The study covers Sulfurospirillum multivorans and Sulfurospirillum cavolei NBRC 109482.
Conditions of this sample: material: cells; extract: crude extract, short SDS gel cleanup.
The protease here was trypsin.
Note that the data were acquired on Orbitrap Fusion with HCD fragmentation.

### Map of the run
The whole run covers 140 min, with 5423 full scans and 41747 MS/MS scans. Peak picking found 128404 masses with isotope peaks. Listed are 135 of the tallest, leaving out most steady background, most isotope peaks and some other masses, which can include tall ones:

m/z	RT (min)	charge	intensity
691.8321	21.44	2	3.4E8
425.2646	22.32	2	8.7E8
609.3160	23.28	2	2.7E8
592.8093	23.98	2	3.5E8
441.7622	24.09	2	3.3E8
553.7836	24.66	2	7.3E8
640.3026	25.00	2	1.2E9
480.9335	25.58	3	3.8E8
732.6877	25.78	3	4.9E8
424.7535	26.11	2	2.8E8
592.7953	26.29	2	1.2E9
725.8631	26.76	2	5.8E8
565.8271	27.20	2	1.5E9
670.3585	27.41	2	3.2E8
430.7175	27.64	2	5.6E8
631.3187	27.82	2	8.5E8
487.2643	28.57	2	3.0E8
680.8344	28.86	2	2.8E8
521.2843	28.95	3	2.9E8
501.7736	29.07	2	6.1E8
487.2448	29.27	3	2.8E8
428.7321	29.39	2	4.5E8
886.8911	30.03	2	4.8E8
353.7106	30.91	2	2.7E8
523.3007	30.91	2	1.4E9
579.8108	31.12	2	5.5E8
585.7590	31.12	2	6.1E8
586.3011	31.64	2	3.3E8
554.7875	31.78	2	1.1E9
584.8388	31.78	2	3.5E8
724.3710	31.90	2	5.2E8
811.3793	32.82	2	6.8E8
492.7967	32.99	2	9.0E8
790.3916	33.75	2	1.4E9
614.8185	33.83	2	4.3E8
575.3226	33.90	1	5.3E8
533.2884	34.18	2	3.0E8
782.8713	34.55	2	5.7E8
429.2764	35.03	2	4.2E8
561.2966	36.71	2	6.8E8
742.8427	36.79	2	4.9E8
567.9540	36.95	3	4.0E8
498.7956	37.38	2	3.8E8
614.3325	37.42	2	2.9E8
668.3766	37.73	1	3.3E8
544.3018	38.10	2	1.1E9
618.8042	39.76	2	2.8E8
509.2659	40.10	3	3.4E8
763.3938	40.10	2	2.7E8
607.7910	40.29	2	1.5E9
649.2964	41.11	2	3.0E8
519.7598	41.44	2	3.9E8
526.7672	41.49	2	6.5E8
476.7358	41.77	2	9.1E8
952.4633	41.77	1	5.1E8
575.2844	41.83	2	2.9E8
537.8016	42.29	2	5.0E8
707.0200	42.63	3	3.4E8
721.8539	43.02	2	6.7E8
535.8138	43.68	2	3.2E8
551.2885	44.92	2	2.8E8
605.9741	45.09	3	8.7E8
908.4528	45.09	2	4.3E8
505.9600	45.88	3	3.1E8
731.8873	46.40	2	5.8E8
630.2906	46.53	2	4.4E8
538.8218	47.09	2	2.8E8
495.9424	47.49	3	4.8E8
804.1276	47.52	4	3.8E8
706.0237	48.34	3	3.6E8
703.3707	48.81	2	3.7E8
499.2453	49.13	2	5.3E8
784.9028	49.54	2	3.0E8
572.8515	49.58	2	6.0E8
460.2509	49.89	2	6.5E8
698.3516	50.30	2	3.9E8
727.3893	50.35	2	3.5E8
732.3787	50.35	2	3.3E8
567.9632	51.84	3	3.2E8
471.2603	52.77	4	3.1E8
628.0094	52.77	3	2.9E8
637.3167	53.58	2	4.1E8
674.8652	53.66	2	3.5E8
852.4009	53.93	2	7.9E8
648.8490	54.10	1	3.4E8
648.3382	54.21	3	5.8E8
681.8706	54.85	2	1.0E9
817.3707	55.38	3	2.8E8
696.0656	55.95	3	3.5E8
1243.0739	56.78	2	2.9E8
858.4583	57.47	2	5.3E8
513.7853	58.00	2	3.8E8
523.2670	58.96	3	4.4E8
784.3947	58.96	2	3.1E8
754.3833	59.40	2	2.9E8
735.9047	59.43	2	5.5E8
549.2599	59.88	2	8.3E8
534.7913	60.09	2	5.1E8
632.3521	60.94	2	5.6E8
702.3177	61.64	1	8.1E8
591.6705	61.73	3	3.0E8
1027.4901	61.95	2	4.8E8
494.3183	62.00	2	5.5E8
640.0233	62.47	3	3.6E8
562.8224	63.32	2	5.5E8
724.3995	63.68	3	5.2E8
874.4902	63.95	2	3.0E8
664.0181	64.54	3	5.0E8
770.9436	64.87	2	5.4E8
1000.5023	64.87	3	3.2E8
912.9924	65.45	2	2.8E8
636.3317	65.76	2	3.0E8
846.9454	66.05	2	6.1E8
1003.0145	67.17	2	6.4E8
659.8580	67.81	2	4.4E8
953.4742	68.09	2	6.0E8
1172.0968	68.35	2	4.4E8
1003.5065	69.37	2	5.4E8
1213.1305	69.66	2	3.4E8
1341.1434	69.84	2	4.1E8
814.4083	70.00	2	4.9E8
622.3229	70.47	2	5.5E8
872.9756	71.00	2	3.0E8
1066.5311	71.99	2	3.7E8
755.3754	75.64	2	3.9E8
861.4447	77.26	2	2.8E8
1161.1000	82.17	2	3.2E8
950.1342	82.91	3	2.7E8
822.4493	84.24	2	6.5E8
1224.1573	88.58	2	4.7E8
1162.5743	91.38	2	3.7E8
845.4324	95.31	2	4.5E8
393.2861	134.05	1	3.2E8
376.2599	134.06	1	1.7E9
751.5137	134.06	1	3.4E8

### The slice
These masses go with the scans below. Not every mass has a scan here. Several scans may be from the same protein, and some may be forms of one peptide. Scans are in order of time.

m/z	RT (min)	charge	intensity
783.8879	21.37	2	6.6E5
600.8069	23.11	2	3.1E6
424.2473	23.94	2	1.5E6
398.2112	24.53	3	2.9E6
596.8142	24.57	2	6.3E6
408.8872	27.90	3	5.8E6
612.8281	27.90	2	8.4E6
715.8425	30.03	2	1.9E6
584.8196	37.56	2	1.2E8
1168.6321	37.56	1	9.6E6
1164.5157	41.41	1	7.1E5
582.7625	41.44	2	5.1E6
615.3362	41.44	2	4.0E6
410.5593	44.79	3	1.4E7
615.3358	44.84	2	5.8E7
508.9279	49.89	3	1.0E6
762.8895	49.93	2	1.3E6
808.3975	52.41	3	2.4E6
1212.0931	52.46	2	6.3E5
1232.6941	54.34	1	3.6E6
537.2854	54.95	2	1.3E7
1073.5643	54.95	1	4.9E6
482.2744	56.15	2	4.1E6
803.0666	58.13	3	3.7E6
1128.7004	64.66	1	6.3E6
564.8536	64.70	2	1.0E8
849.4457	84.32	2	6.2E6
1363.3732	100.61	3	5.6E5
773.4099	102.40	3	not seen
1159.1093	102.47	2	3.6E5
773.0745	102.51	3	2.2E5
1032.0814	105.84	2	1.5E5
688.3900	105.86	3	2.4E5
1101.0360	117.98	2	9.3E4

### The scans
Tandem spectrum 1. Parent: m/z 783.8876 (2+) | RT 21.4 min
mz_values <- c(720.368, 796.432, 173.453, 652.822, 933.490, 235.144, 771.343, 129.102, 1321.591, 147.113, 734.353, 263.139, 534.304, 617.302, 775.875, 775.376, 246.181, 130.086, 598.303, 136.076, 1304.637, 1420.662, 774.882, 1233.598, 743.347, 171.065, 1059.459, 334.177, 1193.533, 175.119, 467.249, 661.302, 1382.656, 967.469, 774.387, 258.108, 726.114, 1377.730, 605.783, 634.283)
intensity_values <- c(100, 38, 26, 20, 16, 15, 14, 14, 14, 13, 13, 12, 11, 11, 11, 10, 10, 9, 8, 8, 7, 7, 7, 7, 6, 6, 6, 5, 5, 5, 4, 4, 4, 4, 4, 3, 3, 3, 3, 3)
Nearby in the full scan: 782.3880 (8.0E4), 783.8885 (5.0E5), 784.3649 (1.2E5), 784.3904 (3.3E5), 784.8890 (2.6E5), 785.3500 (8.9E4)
ID: VYAGNEHPH(ox)TAQVK (likely, 65%); else VYAGNEHP(ox)HTAQVK (unlikely, 10%); else something unlisted (unlikely, 25%)
Source protein: Large ribosomal subunit protein uL13 (rplM, A0AA86E3J1), if the peptide is right
Peaks accounted for, assuming the first:
y1	147.113
y2	246.181
y7	796.432
y8	933.490
y8++	467.249
y11	1233.598
y11++	617.302
y12	1304.637
y12++	652.822
y13++	734.353
b2	263.139
b3	334.177
b6	634.283
b7	771.343
b11	1193.533
b12	1321.591
b12++	661.302
b13	1420.662
y1-H2O	129.102
y1-NH3	130.086
a2	235.144
a7	743.347
p-H2O++	774.882
p-NH3++	775.376
imm Y	136.076
p-NH3++ M+1	775.875

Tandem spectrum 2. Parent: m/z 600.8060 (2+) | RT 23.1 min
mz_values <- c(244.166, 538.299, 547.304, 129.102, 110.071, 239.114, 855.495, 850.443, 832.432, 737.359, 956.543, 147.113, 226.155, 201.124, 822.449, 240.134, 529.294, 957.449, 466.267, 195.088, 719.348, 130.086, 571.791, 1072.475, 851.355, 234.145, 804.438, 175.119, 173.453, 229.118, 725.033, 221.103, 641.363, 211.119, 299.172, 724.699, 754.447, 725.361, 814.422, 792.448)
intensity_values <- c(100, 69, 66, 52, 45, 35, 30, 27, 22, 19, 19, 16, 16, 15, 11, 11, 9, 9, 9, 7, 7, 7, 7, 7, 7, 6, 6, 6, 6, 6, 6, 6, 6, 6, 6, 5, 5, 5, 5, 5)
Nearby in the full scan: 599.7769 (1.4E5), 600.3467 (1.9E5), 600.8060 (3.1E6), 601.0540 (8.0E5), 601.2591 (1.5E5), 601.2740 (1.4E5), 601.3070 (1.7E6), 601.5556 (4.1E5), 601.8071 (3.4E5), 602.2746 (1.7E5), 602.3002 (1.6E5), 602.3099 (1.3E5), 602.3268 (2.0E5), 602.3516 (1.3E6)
ID: unknown

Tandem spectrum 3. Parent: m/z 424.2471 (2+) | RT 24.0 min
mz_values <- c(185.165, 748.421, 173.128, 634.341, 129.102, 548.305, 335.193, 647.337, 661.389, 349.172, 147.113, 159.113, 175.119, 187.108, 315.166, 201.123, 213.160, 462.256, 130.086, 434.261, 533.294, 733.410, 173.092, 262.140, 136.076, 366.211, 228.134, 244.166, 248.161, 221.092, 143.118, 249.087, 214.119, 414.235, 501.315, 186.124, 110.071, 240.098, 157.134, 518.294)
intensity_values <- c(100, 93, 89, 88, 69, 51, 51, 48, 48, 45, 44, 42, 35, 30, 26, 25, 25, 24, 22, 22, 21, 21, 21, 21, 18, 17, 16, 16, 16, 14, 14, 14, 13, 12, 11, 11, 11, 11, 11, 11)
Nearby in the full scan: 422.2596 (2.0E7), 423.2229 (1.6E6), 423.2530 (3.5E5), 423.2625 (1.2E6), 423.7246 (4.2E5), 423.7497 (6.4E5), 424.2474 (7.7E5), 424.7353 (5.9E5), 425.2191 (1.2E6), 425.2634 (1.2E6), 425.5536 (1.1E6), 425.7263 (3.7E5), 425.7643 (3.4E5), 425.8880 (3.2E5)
ID: VSINVSTK (confident, 99%)
Source protein: Diguanylate cyclase (SMUL_1972, A0AA86E2Y4)
Peaks accounted for:
y1	147.113
y2	248.161
y3	335.193
y4	434.261
y5	548.305
y6	661.389
y7	748.421
b2	187.108
b4	414.235
y1-H2O	129.102
y1-NH3	130.086
a2	159.113
internal SIN	315.166
Probable second peptide in the scan: IVTALSDK/2 at m/z 423.75, with b2 213.160, y2 262.140, y3 349.172, y4 462.256, y5 533.294, y6 634.341, y7 733.410

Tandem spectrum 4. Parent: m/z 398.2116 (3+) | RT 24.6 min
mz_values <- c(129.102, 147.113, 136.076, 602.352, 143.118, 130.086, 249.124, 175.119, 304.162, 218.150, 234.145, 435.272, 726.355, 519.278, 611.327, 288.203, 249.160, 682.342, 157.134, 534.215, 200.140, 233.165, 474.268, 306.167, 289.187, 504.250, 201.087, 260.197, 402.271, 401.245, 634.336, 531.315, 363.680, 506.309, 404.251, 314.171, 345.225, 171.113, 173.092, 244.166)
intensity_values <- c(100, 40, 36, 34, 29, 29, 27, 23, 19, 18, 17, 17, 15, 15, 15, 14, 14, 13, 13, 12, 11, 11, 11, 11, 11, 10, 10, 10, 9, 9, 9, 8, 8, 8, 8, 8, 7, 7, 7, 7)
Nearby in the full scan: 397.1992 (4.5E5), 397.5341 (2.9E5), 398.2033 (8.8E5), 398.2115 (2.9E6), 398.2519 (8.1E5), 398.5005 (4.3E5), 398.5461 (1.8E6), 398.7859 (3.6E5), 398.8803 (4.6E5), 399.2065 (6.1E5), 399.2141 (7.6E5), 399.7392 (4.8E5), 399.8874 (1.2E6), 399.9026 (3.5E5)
ID: FEDAKAELAAK (confident, 99%)
Source protein: YtxH domain-containing protein (SMUL_2749, A0AA86DZ51)
Peaks accounted for:
y1	147.113
y2	218.150
y3	289.187
y4	402.271
y5	531.315
y6	602.352
y8++	401.245
y1-H2O	129.102
y1-NH3	130.086
y2-H2O	200.140
a2	249.124
internal AEL	314.171
Probable second peptide in the scan: AVEAVDHELGR/3 at m/z 399.21, with b2 171.113, y1 175.119, y3 345.225, y4 474.268, y5 611.327, y6 726.355

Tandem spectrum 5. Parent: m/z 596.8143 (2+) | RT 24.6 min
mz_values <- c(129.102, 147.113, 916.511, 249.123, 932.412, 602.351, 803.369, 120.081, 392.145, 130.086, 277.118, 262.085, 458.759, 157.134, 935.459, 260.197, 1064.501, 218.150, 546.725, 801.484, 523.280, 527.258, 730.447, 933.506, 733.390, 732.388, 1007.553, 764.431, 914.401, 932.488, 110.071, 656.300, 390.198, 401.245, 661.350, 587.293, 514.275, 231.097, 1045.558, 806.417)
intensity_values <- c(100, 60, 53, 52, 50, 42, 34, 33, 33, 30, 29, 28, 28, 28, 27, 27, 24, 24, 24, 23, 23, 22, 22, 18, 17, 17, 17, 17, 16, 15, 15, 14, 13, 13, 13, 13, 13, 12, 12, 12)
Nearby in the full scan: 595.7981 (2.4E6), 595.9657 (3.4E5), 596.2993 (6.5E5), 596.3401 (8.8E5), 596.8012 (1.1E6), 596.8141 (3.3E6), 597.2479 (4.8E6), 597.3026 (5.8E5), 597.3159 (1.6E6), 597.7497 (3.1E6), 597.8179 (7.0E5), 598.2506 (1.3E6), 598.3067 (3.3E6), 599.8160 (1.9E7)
The same neutral mass as scan 4, in a different charge state and at about the same time. The peaks in common include scan 4's y1, y2, y6 and y8++.
ID: FEDAKAELAAK (confident, 99%)
Source protein: YtxH domain-containing protein (SMUL_2749, A0AA86DZ51)
Peaks accounted for:
y1	147.113
y2	218.150
y6	602.351
y7	730.447
y8	801.484
y8++	401.245
y9	916.511
y9++	458.759
y10	1045.558
y10++	523.280
b2	277.118
b3	392.145
y1-H2O	129.102
y1-NH3	130.086
y10-H2O++	514.275
a2	249.123
imm F	120.081

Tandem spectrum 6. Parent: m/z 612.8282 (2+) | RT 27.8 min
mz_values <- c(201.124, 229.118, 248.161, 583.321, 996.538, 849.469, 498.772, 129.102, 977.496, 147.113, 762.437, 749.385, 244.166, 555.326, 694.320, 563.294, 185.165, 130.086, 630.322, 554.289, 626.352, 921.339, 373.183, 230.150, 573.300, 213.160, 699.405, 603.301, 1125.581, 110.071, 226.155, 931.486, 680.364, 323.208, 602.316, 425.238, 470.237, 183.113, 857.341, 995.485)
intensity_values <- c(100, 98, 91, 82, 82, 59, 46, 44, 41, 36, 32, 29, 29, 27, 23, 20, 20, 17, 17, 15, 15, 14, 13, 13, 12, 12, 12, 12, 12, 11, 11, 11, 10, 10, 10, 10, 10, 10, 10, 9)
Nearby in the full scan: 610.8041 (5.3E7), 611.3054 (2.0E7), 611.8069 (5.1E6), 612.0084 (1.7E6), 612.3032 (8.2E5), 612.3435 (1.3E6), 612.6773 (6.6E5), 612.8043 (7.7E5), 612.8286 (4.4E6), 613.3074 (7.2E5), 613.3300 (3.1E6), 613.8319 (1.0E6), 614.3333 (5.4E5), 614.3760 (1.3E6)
ID: VEFSGTKLDTK (confident, 99%)
Source protein: Large ribosomal subunit protein uL13 (rplM, A0AA86E3J1)
Peaks accounted for:
y1	147.113
y2	248.161
y7	762.437
y8	849.469
y8++	425.238
y9	996.538
y9++	498.772
y10	1125.581
y10++	563.294
b2	229.118
b7	749.385
b9	977.496
y1-H2O	129.102
y1-NH3	130.086
y2-H2O	230.150
y10-H2O++	554.289
a2	201.124

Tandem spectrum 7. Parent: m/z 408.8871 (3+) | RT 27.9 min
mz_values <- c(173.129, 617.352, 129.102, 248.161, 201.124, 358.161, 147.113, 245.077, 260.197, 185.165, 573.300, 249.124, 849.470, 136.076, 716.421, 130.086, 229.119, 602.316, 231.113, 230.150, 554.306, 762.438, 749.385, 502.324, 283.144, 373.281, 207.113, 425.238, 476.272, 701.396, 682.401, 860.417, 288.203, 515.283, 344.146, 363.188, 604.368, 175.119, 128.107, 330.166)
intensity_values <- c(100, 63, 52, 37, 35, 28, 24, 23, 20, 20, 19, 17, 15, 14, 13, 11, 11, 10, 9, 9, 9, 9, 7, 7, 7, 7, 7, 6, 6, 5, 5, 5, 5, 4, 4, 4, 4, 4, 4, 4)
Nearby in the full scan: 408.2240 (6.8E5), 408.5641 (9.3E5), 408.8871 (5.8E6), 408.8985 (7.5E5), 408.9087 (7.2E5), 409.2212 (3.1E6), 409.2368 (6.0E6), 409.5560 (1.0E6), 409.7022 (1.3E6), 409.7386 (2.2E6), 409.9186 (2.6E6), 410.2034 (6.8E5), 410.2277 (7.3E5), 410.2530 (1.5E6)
The same neutral mass as scan 6, in a different charge state and at about the same time. The peaks in common include scan 6's b2, b7, y1, y2, y7, y8 and y8++.
ID: VEFSGTKLDTK (confident, 99%)
Source protein: Large ribosomal subunit protein uL13 (rplM, A0AA86E3J1)
Peaks accounted for:
y1	147.113
y2	248.161
y3	363.188
y4	476.272
y5	604.368
y7	762.438
y8	849.470
y8++	425.238
b2	229.119
b7	749.385
y1-H2O	129.102
y1-NH3	130.086
y2-H2O	230.150
a2	201.124
internal LDT	330.166
Probable second peptide in the scan: TVDEIIK/2 at m/z 409.24, with y2 260.197, y3 373.281, y4 502.324, y5 617.352, y6 716.421

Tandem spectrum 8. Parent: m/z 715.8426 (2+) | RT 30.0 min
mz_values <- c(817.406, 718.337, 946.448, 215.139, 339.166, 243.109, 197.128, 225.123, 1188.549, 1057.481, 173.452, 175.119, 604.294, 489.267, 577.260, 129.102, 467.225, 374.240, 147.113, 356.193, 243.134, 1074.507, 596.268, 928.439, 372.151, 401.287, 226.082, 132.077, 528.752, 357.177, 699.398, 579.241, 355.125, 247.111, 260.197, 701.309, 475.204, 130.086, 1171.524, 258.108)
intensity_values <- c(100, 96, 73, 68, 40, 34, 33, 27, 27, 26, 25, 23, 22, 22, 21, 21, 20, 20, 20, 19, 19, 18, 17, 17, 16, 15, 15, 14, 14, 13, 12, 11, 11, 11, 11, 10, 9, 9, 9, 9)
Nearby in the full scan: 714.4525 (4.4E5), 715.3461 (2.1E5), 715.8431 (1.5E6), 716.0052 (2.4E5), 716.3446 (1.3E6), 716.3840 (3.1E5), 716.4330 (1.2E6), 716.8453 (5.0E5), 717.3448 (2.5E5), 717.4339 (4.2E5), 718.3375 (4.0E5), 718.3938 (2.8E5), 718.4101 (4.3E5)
ID: ELNQEVNDDNLK (confident, 99%)
Source protein: Uncharacterized protein (SMUL_1069, A0AA86E038)
Peaks accounted for:
y1	147.113
y2	260.197
y3	374.240
y4	489.267
y5	604.294
y6	718.337
y7	817.406
y8	946.448
y9	1074.507
y10	1188.549
b2	243.134
b3	357.177
y1-H2O	129.102
y1-NH3	130.086
y6-NH3	701.309
y8-H2O	928.439
y9-NH3	1057.481
y9-H2O++	528.752
y10-NH3	1171.524
b2-H2O	225.123
b3-H2O	339.166
b4-H2O	467.225
b5-H2O	596.268
a2	215.139
internal NQ	243.109
internal QE	258.108
internal LNQ	356.193
internal NQE	372.151

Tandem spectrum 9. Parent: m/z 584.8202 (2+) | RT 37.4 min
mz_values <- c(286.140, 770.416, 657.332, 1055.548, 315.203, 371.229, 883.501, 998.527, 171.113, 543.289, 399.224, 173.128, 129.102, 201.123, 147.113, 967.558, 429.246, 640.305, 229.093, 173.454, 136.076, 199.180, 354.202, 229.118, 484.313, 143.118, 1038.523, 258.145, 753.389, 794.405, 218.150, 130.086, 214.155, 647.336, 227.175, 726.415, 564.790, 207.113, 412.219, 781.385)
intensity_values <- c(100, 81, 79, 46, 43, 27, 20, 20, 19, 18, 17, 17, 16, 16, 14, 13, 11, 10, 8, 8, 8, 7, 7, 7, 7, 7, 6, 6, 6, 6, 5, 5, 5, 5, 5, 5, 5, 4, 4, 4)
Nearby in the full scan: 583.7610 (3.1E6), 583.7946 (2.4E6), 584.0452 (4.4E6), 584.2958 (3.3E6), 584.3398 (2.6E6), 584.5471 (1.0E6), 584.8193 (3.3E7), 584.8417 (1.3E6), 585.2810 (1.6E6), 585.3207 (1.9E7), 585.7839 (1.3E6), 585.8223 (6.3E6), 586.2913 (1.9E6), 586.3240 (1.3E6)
ID: LGDLLNNNPAK (confident, 99%)
Source protein: Large ribosomal subunit protein uL13 (rplM, A0AA86E3J1)
Peaks accounted for:
y1	147.113
y2	218.150
y3	315.203
y4	429.246
y5	543.289
y6	657.332
y7	770.416
y8	883.501
y9	998.527
y10	1055.548
b2	171.113
b3	286.140
b4	399.224
y1-H2O	129.102
y1-NH3	130.086
y2-NH3	201.123
y4-NH3	412.219
y6-NH3	640.305
y7-NH3	753.389
y10-NH3	1038.523
a2	143.118
a3	258.145
a4	371.229
internal LL-CO	199.180
internal LL	227.175
internal NN	229.093
internal DL	229.118

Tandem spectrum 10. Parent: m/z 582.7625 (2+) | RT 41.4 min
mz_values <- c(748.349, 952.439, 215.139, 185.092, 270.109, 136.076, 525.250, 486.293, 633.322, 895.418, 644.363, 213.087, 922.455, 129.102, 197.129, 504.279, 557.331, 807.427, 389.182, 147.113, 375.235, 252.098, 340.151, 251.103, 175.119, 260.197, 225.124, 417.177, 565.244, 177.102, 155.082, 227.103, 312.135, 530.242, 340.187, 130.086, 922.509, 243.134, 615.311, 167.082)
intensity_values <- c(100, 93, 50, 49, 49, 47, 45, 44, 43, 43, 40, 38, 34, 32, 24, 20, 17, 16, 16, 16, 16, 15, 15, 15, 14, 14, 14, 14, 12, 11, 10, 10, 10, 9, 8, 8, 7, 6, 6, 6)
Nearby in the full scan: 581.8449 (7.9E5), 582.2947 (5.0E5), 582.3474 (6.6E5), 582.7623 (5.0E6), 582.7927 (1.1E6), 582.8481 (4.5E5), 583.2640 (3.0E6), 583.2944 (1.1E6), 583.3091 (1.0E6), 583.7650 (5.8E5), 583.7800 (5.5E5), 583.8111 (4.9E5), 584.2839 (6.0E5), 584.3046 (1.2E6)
ID: DPGFDEESLR (confident, 99%)
Source protein: Nucleoside triphosphate pyrophosphatase (SMUL_2306, A0AA86ANB6)
Peaks accounted for:
y1	175.119
y3	375.235
y4	504.279
y5	633.322
y6	748.349
y7	895.418
y8	952.439
y9++	525.250
b2	213.087
b3	270.109
b4	417.177
y5-H2O	615.311
b3-H2O	252.098
a2	185.092
a4	389.182
internal PG	155.082
Probable second peptide in the scan: EIDYSAPELK/2 at m/z 582.79, with y1 147.113, b2 243.134, y2 260.197, y4 486.293, y5 557.331, y6 644.363, y7 807.427, y8 922.455

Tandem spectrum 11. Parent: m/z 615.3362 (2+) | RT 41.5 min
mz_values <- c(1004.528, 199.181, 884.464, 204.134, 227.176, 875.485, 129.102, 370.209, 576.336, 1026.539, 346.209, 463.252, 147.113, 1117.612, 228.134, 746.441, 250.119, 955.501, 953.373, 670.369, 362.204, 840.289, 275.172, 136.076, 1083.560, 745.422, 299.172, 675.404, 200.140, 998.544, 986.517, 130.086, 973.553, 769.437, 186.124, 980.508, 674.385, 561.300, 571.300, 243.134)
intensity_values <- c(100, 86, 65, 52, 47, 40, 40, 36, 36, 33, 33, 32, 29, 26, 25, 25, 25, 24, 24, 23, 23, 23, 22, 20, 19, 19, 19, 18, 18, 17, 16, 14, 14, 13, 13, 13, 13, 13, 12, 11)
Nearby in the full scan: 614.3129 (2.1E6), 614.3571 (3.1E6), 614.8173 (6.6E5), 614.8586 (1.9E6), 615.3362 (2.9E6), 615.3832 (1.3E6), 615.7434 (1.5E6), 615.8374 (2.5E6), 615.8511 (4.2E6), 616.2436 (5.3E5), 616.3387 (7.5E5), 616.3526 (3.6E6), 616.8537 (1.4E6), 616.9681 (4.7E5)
ID: RDWIVVDAAGK (confident, 99%)
Source protein: Large ribosomal subunit protein uL13 (rplM, A0AA86E3J1)
Peaks accounted for:
y1	147.113
y2	204.134
y3	275.172
y4	346.209
b4	571.300
b5	670.369
b6	769.437
b7	884.464
b8	955.501
b9	1026.539
b10	1083.560
y1-H2O	129.102
y1-NH3	130.086
y2-H2O	186.124
a9	998.544
Probable second peptide in the scan: ILEEAVLTTNK/2 at m/z 615.85, with b2 227.176, y3 362.204, y4 463.252, y5 576.336, y6 675.404, y7 746.441, y8 875.485, y9 1004.528, y10 1117.612

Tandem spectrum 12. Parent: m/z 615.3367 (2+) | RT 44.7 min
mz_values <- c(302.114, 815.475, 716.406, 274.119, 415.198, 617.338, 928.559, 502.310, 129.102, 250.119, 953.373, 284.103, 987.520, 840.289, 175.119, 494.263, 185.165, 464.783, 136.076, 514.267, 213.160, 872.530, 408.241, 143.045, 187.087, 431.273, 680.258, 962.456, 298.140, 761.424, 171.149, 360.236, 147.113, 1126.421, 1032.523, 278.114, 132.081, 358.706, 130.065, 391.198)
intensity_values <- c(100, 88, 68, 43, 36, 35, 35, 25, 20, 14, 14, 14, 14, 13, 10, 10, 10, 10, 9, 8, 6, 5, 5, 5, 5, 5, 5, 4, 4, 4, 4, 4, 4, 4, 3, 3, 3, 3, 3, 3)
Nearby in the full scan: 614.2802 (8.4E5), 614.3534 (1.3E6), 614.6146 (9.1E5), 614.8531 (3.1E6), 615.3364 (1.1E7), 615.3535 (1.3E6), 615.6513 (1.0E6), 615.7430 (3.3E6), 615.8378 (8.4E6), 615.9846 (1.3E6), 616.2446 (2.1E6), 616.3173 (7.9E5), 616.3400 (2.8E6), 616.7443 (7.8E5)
ID: DWIVVDAAGKR (confident, 99%)
Source protein: Large ribosomal subunit protein uL13 (rplM, A0AA86E3J1)
Peaks accounted for:
y1	175.119
y3	360.236
y4	431.273
y5	502.310
y6	617.338
y7	716.406
y7++	358.706
y8	815.475
y8++	408.241
y9	928.559
y9++	464.783
b2	302.114
b3	415.198
b4	514.267
b2-H2O	284.103
a2	274.119
internal IV-CO	185.165
internal IV	213.160

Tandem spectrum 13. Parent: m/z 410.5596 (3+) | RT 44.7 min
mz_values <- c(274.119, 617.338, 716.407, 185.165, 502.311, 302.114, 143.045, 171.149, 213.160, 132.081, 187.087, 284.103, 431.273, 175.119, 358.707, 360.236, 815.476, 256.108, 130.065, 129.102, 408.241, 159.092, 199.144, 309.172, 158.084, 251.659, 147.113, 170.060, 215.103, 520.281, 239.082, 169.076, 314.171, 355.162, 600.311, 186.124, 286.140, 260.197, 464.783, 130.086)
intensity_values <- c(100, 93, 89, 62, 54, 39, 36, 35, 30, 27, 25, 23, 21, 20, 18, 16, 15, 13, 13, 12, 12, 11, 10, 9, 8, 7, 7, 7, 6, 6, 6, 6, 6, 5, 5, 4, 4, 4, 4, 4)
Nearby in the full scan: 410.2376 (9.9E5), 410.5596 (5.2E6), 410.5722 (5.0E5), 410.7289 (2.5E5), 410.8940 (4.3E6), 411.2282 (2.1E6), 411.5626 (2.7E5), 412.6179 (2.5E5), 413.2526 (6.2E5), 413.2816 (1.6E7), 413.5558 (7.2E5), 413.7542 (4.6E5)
The same neutral mass as scan 12, in a different charge state and at about the same time. Shared peaks include that scan's y4, y5, y6, y7, y7++, y8, y8++ and y9++.
ID: DWIVVDAAGKR (confident, 99%)
Source protein: Large ribosomal subunit protein uL13 (rplM, A0AA86E3J1)
Peaks accounted for:
y1	175.119
y3	360.236
y4	431.273
y5	502.311
y5++	251.659
y6	617.338
y6++	309.172
y7	716.407
y7++	358.707
y8	815.476
y8++	408.241
y9++	464.783
b2	302.114
y6-NH3	600.311
b2-H2O	284.103
a2	274.119
internal VV-CO	171.149
internal IV-CO	185.165
internal GK	186.124
internal VV	199.144
internal IV	213.160
internal VD	215.103
internal VDA	286.140
internal VVD	314.171
imm W	159.092

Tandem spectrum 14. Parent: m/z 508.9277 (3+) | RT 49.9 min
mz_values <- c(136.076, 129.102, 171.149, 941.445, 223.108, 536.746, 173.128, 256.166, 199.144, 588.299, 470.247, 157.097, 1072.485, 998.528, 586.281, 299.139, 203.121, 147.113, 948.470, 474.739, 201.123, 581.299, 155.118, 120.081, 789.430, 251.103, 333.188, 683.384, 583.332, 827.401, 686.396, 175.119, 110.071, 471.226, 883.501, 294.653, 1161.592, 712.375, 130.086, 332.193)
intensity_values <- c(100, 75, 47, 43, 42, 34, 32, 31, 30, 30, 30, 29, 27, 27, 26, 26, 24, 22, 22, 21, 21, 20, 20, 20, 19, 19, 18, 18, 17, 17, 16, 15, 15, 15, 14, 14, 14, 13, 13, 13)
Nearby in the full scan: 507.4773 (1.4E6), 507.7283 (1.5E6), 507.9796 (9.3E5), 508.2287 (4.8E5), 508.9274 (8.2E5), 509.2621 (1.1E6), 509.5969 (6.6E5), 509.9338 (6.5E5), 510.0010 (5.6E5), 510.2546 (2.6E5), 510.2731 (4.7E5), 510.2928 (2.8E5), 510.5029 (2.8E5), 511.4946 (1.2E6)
ID: LSYYDSLTHLANK (confident, 99%)
Source protein: Diguanylate cyclase (SMUL_1972, A0AA86E2Y4)
Peaks accounted for:
y1	147.113
y3	332.193
y6	683.384
y8	883.501
y9	998.528
y10	1161.592
y10++	581.299
b2	201.123
y1-H2O	129.102
y1-NH3	130.086
y6-H2O++	333.188
a2	173.128
imm H	110.071
imm Y	136.076

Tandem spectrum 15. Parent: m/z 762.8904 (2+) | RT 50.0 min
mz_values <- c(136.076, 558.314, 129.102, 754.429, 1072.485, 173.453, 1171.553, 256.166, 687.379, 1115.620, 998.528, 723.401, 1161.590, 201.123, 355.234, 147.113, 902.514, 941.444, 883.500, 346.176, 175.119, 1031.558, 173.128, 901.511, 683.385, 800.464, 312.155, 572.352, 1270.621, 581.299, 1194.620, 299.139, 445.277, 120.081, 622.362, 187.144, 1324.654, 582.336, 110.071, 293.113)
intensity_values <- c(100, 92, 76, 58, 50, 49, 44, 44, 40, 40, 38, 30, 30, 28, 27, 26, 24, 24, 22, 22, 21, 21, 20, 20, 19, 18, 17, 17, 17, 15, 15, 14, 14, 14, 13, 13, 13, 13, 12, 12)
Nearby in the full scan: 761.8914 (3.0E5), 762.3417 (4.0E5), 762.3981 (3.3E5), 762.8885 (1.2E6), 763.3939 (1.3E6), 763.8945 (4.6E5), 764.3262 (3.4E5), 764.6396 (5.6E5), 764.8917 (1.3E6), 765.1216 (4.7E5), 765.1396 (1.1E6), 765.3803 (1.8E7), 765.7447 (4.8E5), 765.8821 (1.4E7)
The same neutral mass as scan 14, at another charge and at about the same time. The peaks in common include that scan's b2, y1, y6, y8, y9, y10 and y10++.
ID: LSYYDSLTHLANK (confident, 99%)
Source protein: Diguanylate cyclase (SMUL_1972, A0AA86E2Y4)
Peaks accounted for:
y1	147.113
y4	445.277
y5	582.336
y6	683.385
y8	883.500
y9	998.528
y10	1161.590
y10++	581.299
y11	1324.654
b2	201.123
y1-H2O	129.102
b3-H2O	346.176
a2	173.128
imm H	110.071
imm Y	136.076

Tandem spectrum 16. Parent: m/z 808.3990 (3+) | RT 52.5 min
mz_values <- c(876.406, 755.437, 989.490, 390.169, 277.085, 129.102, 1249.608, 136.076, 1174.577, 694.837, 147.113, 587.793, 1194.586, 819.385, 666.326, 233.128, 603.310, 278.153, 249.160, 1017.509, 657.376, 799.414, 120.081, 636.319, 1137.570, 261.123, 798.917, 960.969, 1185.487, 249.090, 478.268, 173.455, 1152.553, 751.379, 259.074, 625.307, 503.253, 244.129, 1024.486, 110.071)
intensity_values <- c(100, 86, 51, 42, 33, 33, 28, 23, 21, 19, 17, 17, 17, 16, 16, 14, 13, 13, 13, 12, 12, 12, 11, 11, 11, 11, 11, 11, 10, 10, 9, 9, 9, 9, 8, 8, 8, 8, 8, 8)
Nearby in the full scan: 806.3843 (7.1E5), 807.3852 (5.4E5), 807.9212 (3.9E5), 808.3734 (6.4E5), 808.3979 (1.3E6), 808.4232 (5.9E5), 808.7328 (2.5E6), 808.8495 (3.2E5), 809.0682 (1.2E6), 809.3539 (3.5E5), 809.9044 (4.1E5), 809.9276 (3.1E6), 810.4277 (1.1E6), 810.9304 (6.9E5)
ID: M(ox)ELLNSLDKNPYIGSEAANEAK (probable, 90%)
Source protein: YtxH domain-containing protein (SMUL_2749, A0AA86DZ51)
Peaks accounted for:
y1	147.113
y6	603.310
y8	819.385
y9	876.406
y10	989.490
y11	1152.553
y12	1249.608
y12++	625.307
y18++	960.969
y19++	1017.509
b2	277.085
b3	390.169
b4	503.253
b10	1174.577
b10++	587.793
b11++	636.319
y1-H2O	129.102
b2-H2O	259.074
a2	249.090
internal PY-CO	233.128
internal DK	244.129
internal PY	261.123
imm Y	136.076

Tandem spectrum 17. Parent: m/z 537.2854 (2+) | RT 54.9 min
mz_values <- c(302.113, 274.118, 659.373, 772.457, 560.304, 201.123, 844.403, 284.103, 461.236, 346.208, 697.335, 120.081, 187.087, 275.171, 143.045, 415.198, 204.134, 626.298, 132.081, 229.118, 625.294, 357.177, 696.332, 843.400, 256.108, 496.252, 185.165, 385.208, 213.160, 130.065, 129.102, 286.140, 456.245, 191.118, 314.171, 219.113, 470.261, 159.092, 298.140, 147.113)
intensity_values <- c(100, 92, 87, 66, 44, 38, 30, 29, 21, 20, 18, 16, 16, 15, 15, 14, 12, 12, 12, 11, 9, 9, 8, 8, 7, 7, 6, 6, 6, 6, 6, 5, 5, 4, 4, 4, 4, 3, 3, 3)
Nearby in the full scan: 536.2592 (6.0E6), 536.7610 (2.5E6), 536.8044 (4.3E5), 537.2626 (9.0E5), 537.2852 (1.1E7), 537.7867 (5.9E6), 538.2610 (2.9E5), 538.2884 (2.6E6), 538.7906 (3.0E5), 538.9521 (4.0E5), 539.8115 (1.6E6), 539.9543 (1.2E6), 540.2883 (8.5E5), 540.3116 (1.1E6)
Relative to scan 13, this peptide measures about 156.10 Da lighter. Shared peaks include scan 13's b2. Moved by the same mass: that scan's y3 to 204.134 (y2 here), y4 to 275.171 (y3 here), y5 to 346.208 (y4 here), y6 to 461.236 (y5 here), y7 to 560.304 (y6 here).
ID: DWIVVDAAGK (confident, 99%)
Source protein: Large ribosomal subunit protein uL13 (rplM, A0AA86E3J1)
Peaks accounted for:
y1	147.113
y2	204.134
y3	275.171
y4	346.208
y5	461.236
y6	560.304
y7	659.373
y8	772.457
b2	302.113
b3	415.198
y1-H2O	129.102
b2-H2O	284.103
b4-H2O	496.252
a2	274.118
internal IV-CO	185.165
internal IV	213.160
internal VDA	286.140
internal VVD	314.171
internal VDAA	357.177
internal VVDA	385.208
imm W	159.092

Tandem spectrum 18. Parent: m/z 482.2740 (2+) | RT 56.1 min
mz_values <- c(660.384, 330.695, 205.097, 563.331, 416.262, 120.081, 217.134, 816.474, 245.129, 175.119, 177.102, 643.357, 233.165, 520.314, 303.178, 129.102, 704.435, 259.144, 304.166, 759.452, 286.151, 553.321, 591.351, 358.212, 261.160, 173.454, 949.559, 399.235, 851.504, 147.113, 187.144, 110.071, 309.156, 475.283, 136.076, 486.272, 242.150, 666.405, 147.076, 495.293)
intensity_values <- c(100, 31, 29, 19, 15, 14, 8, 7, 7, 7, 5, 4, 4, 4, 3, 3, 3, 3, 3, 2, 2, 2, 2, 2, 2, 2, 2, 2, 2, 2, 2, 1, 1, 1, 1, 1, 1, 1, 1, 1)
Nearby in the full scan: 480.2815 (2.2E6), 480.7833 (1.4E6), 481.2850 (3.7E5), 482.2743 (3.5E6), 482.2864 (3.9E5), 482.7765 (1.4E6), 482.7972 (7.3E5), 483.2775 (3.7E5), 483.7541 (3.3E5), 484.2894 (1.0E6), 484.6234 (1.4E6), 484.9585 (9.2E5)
ID: FGVPFIQR (confident, 99%)
Source protein: Nucleoside triphosphate pyrophosphatase (SMUL_2306, A0AA86ANB6)
Peaks accounted for:
y1	175.119
y2	303.178
y3	416.262
y4	563.331
y5	660.384
y5++	330.695
y6	759.452
y7	816.474
b2	205.097
b3	304.166
y3-NH3	399.235
b6-H2O	643.357
a2	177.102
internal PF-CO	217.134
internal FI-CO	233.165
internal IQ	242.150
internal PF	245.129
internal FI	261.160
internal PFI	358.212
internal PFIQ	486.272
imm F	120.081

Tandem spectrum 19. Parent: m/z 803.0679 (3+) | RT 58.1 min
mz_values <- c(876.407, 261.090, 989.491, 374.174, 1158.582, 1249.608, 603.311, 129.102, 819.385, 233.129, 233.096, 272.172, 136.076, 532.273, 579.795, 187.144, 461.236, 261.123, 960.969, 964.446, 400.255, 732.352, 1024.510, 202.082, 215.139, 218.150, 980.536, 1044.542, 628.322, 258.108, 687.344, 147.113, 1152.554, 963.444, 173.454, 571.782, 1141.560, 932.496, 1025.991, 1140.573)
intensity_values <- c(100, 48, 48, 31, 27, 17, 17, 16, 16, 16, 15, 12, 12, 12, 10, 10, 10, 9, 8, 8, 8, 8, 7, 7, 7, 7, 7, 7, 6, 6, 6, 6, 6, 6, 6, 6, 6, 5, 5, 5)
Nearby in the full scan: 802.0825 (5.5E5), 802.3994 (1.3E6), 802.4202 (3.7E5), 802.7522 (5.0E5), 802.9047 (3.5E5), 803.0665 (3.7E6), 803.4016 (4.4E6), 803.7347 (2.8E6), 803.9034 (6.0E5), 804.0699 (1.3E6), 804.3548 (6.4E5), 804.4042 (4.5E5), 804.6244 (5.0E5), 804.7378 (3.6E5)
Relative to scan 16, the neutral mass is about 15.99 Da lighter. The peaks in common include that scan's y1, y6, y8, y9, y10, y11, y12 and y18++. Moved by the same mass, divided by the ion's charge: scan 16's b2 to 261.090, b3 to 374.174, b10 to 1158.582, b10++ to 579.795, b11++ to 628.322.
ID: MELLNSLDKNPYIGSEAANEAK (confident, 99%)
Source protein: YtxH domain-containing protein (SMUL_2749, A0AA86DZ51)
Peaks accounted for:
y1	147.113
y2	218.150
y4	461.236
y5	532.273
y6	603.311
y7	732.352
y8	819.385
y9	876.407
y10	989.491
y11	1152.554
y12	1249.608
y18++	960.969
b2	261.090
b3	374.174
b9	1044.542
b10	1158.582
b10++	579.795
b11++	628.322
y1-H2O	129.102
b10-H2O	1140.573
b10-NH3	1141.560
a2	233.096
internal NS	202.082
internal PY-CO	233.129
internal PY	261.123
imm Y	136.076

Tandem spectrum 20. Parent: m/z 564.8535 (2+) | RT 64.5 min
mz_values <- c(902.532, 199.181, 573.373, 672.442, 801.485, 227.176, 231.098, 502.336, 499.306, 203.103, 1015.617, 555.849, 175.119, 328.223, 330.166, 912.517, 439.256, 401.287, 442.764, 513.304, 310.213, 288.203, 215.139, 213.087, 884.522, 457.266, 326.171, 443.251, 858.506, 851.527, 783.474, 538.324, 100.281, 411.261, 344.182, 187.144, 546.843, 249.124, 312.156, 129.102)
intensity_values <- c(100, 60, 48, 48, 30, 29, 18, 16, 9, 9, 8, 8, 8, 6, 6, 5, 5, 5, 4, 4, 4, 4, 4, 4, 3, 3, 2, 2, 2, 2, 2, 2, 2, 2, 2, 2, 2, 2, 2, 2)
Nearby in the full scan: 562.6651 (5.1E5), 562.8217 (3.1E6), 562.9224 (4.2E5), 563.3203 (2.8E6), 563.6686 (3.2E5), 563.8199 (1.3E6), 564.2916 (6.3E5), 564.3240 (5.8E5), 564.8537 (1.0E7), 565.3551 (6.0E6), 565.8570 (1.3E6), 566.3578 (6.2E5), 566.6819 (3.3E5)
ID: LLTEVATLLR (confident, 99%)
Source protein: Large ribosomal subunit protein uL13 (rplM, A0AA86E3J1)
Peaks accounted for:
y1	175.119
y2	288.203
y3	401.287
y4	502.336
y5	573.373
y6	672.442
y7	801.485
y8	902.532
y9	1015.617
b2	227.176
b3	328.223
b4	457.266
y7-H2O	783.474
y8-H2O	884.522
y8-H2O++	442.764
y9-H2O++	499.306
b3-H2O	310.213
b4-H2O	439.256
b5-H2O	538.324
a2	199.181
p-H2O++	555.849
internal LT-CO	187.144
internal TE-CO	203.103
internal TE-H2O	213.087
internal LT	215.139
internal TE	231.098
internal TEV-H2O	312.156
internal LTE-H2O	326.171
internal TEV	330.166
internal LTE	344.182
internal LTEV	443.251

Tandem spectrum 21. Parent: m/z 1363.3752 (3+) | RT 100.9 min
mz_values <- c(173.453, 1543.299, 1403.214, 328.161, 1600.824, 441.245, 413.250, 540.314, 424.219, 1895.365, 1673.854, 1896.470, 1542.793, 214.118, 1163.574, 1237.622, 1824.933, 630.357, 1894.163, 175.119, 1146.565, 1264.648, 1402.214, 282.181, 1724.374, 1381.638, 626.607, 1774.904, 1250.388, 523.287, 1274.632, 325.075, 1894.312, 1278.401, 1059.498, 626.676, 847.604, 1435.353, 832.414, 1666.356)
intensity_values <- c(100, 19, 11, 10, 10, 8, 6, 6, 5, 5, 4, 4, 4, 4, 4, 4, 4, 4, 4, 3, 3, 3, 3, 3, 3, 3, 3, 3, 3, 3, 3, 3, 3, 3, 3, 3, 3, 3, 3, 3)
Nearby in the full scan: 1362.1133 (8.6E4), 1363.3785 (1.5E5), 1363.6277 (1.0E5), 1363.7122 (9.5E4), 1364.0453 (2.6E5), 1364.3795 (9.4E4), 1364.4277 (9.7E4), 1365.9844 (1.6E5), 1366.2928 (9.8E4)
ID: NVGGIVTTFNPAIGSGLVVASEVVDKLN(deam)GDSMLSDNEVLR (possible, 45%); else NVGGIVTTFN(deam)PAIGSGLVVASEVVDKLNGDSMLSDNEVLR (unlikely, 10%); else something unlisted (possible, 45%)
Source protein: Uncharacterized protein (SMUL_1069, A0AA86E038), if the peptide is right
Peaks accounted for, assuming the first:
y1	175.119
y5	630.357
y7	832.414
y10	1163.574
y21++	1146.565
y30++	1543.299
y32++	1673.854
y33++	1724.374
y34++	1774.904
b2	214.118
b4	328.161
b5	441.245
b6	540.314
y9-NH3	1059.498
b5-NH3	424.219
b6-NH3	523.287
a5	413.250
internal PAI	282.181

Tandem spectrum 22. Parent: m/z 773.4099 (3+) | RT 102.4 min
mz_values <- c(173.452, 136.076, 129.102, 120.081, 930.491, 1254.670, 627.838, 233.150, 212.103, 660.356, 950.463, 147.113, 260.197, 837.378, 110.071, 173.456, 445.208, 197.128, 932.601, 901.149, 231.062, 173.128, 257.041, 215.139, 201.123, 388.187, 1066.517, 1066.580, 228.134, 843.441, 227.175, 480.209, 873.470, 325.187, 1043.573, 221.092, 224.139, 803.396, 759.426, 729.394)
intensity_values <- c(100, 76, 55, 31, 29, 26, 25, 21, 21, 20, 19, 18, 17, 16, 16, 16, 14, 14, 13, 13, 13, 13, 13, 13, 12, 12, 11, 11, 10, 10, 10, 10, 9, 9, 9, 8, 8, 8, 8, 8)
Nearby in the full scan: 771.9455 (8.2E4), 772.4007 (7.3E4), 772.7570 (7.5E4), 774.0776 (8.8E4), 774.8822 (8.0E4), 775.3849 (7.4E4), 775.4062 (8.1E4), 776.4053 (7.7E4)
ID: FGGDEFALLLPNLGNVLEEAAK as its M+1 isotope (probable, 90%)
Source protein: Diguanylate cyclase (SMUL_1972, A0AA86E2Y4)
Peaks accounted for:
y1	147.113
y6	660.356
y7	759.426
y8	873.470
y9	930.491
y10	1043.573
y12	1254.670
y12++	627.838
b8	837.378
b9	950.463
y1-H2O	129.102
y2-NH3	201.123
internal LPN	325.187
imm F	120.081

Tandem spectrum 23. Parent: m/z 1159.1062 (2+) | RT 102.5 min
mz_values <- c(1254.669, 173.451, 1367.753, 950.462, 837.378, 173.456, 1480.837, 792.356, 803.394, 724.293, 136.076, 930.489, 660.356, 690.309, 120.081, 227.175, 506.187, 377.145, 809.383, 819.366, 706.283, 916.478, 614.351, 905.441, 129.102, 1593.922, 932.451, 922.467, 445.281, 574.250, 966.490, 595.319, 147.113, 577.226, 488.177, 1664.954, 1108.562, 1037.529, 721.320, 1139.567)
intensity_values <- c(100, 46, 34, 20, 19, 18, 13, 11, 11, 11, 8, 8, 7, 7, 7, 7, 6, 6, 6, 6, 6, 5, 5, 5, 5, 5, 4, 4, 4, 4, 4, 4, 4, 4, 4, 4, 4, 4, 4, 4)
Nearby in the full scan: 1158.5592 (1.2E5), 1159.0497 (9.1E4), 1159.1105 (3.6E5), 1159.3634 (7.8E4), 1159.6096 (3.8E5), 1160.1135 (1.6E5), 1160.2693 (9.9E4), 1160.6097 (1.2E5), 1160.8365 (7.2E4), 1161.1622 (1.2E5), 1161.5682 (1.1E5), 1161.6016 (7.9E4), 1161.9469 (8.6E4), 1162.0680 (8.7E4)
ID: FGGDEFALLLPNLGNVLEEAAK (probable, 90%)
Source protein: Diguanylate cyclase (SMUL_1972, A0AA86E2Y4)
Peaks accounted for:
y1	147.113
y6	660.356
y9	930.489
y12	1254.669
y13	1367.753
y14	1480.837
y15	1593.922
y16	1664.954
b4	377.145
b5	506.187
b7	724.293
b8	837.378
b9	950.462
y1-H2O	129.102
b5-H2O	488.177
b7-H2O	706.283
b8-H2O	819.366
b9-H2O	932.451
a8	809.383
a9	922.467
internal LL	227.175
internal FALL	445.281
internal PNLGNV	595.319
imm F	120.081

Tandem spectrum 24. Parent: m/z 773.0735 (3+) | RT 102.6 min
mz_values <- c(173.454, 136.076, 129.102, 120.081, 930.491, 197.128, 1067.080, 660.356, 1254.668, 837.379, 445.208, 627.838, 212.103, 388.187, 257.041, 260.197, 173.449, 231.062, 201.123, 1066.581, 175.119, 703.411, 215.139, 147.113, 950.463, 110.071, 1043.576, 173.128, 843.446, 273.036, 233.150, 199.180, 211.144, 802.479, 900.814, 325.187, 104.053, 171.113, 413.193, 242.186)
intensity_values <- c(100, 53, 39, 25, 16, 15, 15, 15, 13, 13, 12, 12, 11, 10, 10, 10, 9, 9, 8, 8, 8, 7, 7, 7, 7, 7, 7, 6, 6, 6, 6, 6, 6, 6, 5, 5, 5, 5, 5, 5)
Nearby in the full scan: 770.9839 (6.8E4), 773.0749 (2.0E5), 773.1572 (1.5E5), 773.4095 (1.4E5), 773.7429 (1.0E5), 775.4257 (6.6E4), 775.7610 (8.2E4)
Same neutral mass as scan 23, at another charge and at about the same time. The peaks in common include that scan's b8, b9, y1, y6, y9 and y12.
ID: FGGDEFALLLPNLGNVLEEAAK (probable, 90%)
Source protein: Diguanylate cyclase (SMUL_1972, A0AA86E2Y4)
Peaks accounted for:
y1	147.113
y6	660.356
y9	930.491
y10	1043.576
y12	1254.668
y12++	627.838
b8	837.379
b9	950.463
y1-H2O	129.102
y2-NH3	201.123
internal LPN	325.187
imm F	120.081

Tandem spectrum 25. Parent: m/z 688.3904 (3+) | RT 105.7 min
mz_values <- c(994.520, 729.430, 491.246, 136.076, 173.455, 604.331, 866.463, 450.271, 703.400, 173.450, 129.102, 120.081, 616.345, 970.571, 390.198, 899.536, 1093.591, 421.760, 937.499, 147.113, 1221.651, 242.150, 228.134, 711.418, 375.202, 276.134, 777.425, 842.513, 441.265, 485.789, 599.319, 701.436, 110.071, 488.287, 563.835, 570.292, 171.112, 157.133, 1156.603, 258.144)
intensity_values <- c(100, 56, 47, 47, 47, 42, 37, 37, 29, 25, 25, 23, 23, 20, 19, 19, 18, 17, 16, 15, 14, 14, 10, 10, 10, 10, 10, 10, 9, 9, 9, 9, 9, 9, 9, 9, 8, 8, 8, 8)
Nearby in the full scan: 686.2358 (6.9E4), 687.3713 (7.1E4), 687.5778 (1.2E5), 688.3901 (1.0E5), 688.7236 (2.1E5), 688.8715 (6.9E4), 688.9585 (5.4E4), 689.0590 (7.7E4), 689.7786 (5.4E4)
ID: QFVIGALIGAVGAYVLTNEK (confident, 99%)
Source protein: YtxH domain-containing protein (SMUL_2749, A0AA86DZ51)
Peaks accounted for:
y1	147.113
y3	390.198
y4	491.246
y5	604.331
y6	703.400
y7	866.463
y8	937.499
y9	994.520
y10	1093.591
y12	1221.651
b2	276.134
b3	375.202
b4	488.287
b6	616.345
b7	729.430
b8	842.513
b9	899.536
b10	970.571
y1-H2O	129.102
y2-H2O	258.144
b6-NH3	599.319
b7-H2O	711.418
a7	701.436
internal IG	171.112
internal GAV	228.134
internal IGA	242.150
imm F	120.081
imm Y	136.076

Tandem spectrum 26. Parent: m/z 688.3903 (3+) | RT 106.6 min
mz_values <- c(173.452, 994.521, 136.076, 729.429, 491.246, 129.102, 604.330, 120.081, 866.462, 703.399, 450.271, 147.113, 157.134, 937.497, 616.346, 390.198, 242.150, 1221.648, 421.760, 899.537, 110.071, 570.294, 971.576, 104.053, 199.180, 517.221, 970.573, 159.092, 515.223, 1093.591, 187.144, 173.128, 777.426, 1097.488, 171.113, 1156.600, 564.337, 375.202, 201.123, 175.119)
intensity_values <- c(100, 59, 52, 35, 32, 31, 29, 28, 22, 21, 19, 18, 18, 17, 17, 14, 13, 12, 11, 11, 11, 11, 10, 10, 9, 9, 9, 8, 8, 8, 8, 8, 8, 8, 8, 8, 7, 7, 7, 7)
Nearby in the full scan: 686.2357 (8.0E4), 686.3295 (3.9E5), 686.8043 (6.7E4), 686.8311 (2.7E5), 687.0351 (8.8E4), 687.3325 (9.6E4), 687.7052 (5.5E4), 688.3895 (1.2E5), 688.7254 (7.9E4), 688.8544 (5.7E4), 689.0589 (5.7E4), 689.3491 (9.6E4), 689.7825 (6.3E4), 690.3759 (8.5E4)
Same precursor as scan 25. The peaks in common include that scan's y4, y5, y6, y7, y8, y9, y10 and y12.
ID: QFVIGALIGAVGAYVLTNEK (confident, 99%)
Source protein: YtxH domain-containing protein (SMUL_2749, A0AA86DZ51)
Peaks accounted for:
y1	147.113
y3	390.198
y4	491.246
y5	604.330
y6	703.399
y7	866.462
y8	937.497
y9	994.521
y10	1093.591
y12	1221.648
b3	375.202
b6	616.346
b7	729.429
b9	899.537
b10	970.573
y1-H2O	129.102
internal IG	171.113
internal IGA	242.150
imm F	120.081
imm Y	136.076
b10 M+1	971.576

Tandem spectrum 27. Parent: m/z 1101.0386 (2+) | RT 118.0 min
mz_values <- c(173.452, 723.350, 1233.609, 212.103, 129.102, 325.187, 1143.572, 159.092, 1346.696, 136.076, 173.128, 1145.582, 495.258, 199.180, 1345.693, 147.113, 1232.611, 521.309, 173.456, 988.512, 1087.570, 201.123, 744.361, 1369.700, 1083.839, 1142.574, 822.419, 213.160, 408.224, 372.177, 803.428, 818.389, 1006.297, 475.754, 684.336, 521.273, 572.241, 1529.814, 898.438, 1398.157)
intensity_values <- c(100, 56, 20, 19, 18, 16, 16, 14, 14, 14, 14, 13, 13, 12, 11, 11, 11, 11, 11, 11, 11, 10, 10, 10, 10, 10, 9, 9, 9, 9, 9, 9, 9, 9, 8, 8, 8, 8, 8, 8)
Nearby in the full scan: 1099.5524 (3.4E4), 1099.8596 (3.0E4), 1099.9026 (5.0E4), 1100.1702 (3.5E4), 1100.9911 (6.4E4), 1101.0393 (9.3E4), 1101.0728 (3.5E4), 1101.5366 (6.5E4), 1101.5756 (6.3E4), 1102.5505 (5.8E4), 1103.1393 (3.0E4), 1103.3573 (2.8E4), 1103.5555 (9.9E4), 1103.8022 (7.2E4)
ID: SMIEELAGDIGFAINSFMQK (possible, 60%); else something unlisted (possible, 40%)
Source protein: Diguanylate cyclase (SMUL_1972, A0AA86E2Y4), if the peptide is right
Peaks accounted for:
y1	147.113
y10	1142.574
y1-H2O	129.102
b5-H2O	572.241
Probable second peptide in the scan: AMLEDIAIISGGEVISEELGR/2 at m/z 1101.57, with b7 744.361, y7 803.428, y11 1145.582, y12 1232.611, y13 1345.693, y15 1529.814

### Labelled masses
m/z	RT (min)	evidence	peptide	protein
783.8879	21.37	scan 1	VYAGNEHPH(ox)TAQVK (uncertain)	rplM, if the peptide is right
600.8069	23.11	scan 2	unknown	-
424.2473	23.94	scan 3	VSINVSTK	Diguanylate cyclase (A0AA86E2Y4)
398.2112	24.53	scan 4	FEDAKAELAAK	YtxH domain-containing protein (A0AA86DZ51)
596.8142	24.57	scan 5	FEDAKAELAAK	YtxH domain-containing protein (A0AA86DZ51)
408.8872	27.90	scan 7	VEFSGTKLDTK	rplM
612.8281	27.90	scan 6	VEFSGTKLDTK	rplM
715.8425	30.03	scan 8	ELNQEVNDDNLK	Uncharacterized protein (A0AA86E038)
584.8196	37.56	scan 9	LGDLLNNNPAK	rplM
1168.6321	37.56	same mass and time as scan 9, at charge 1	LGDLLNNNPAK	rplM
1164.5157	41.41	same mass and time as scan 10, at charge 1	DPGFDEESLR	Nucleoside triphosphate pyrophosphatase (A0AA86ANB6)
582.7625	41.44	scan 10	DPGFDEESLR	Nucleoside triphosphate pyrophosphatase (A0AA86ANB6)
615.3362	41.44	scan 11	RDWIVVDAAGK	rplM
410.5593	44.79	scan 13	DWIVVDAAGKR	rplM
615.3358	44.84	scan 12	DWIVVDAAGKR	rplM
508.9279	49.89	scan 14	LSYYDSLTHLANK	Diguanylate cyclase (A0AA86E2Y4)
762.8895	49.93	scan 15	LSYYDSLTHLANK	Diguanylate cyclase (A0AA86E2Y4)
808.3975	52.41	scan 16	M(ox)ELLNSLDKNPYIGSEAANEAK	YtxH domain-containing protein (A0AA86DZ51)
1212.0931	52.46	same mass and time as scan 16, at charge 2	M(ox)ELLNSLDKNPYIGSEAANEAK	YtxH domain-containing protein (A0AA86DZ51)
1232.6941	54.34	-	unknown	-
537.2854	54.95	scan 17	DWIVVDAAGK	rplM
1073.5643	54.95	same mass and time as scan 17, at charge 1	DWIVVDAAGK	rplM
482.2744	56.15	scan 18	FGVPFIQR	Nucleoside triphosphate pyrophosphatase (A0AA86ANB6)
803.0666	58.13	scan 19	MELLNSLDKNPYIGSEAANEAK	YtxH domain-containing protein (A0AA86DZ51)
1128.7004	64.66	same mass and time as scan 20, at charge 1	LLTEVATLLR	rplM
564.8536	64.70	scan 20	LLTEVATLLR	rplM
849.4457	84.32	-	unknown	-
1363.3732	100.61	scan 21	NVGGIVTTFNPAIGSGLVVASEVVDKLN(deam)GDSMLSDNEVLR (only a guess)	Uncharacterized protein (A0AA86E038), if the peptide is right
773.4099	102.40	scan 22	FGGDEFALLLPNLGNVLEEAAK as its M+1 isotope	Diguanylate cyclase (A0AA86E2Y4)
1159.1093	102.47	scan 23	FGGDEFALLLPNLGNVLEEAAK	Diguanylate cyclase (A0AA86E2Y4)
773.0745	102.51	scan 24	FGGDEFALLLPNLGNVLEEAAK	Diguanylate cyclase (A0AA86E2Y4)
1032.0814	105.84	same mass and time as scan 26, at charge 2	QFVIGALIGAVGAYVLTNEK	YtxH domain-containing protein (A0AA86DZ51)
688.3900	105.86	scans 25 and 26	QFVIGALIGAVGAYVLTNEK	YtxH domain-containing protein (A0AA86DZ51)
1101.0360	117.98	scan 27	SMIEELAGDIGFAINSFMQK (uncertain)	Diguanylate cyclase (A0AA86E2Y4), if the peptide is right

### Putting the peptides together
- Scans 3, 14, 15, 22, 23 and 24: 3 peptides of Diguanylate cyclase (SMUL_1972, A0AA86E2Y4). These scans cover residues 434-446, 513-534 and 702-709 of its 859 residues. Scan 27 may belong here too.
- Scans 4, 5, 16, 19, 25 and 26: 3 peptides of YtxH domain-containing protein (SMUL_2749, A0AA86DZ51). These scans cover residues 1-22, 42-61 and 88-98 of its 100 residues.
- Scans 6, 7, 9, 11, 12, 13, 17 and 20: 6 peptides of Large ribosomal subunit protein uL13 (rplM, A0AA86E3J1). These scans cover residues 14-25, 29-38, 63-73 and 90-100 of its 142 residues. Scan 1 may belong here too.
- Scans 10 and 18: 2 peptides of Nucleoside triphosphate pyrophosphatase (SMUL_2306, A0AA86ANB6). These scans cover residues 20-37 of its 184 residues.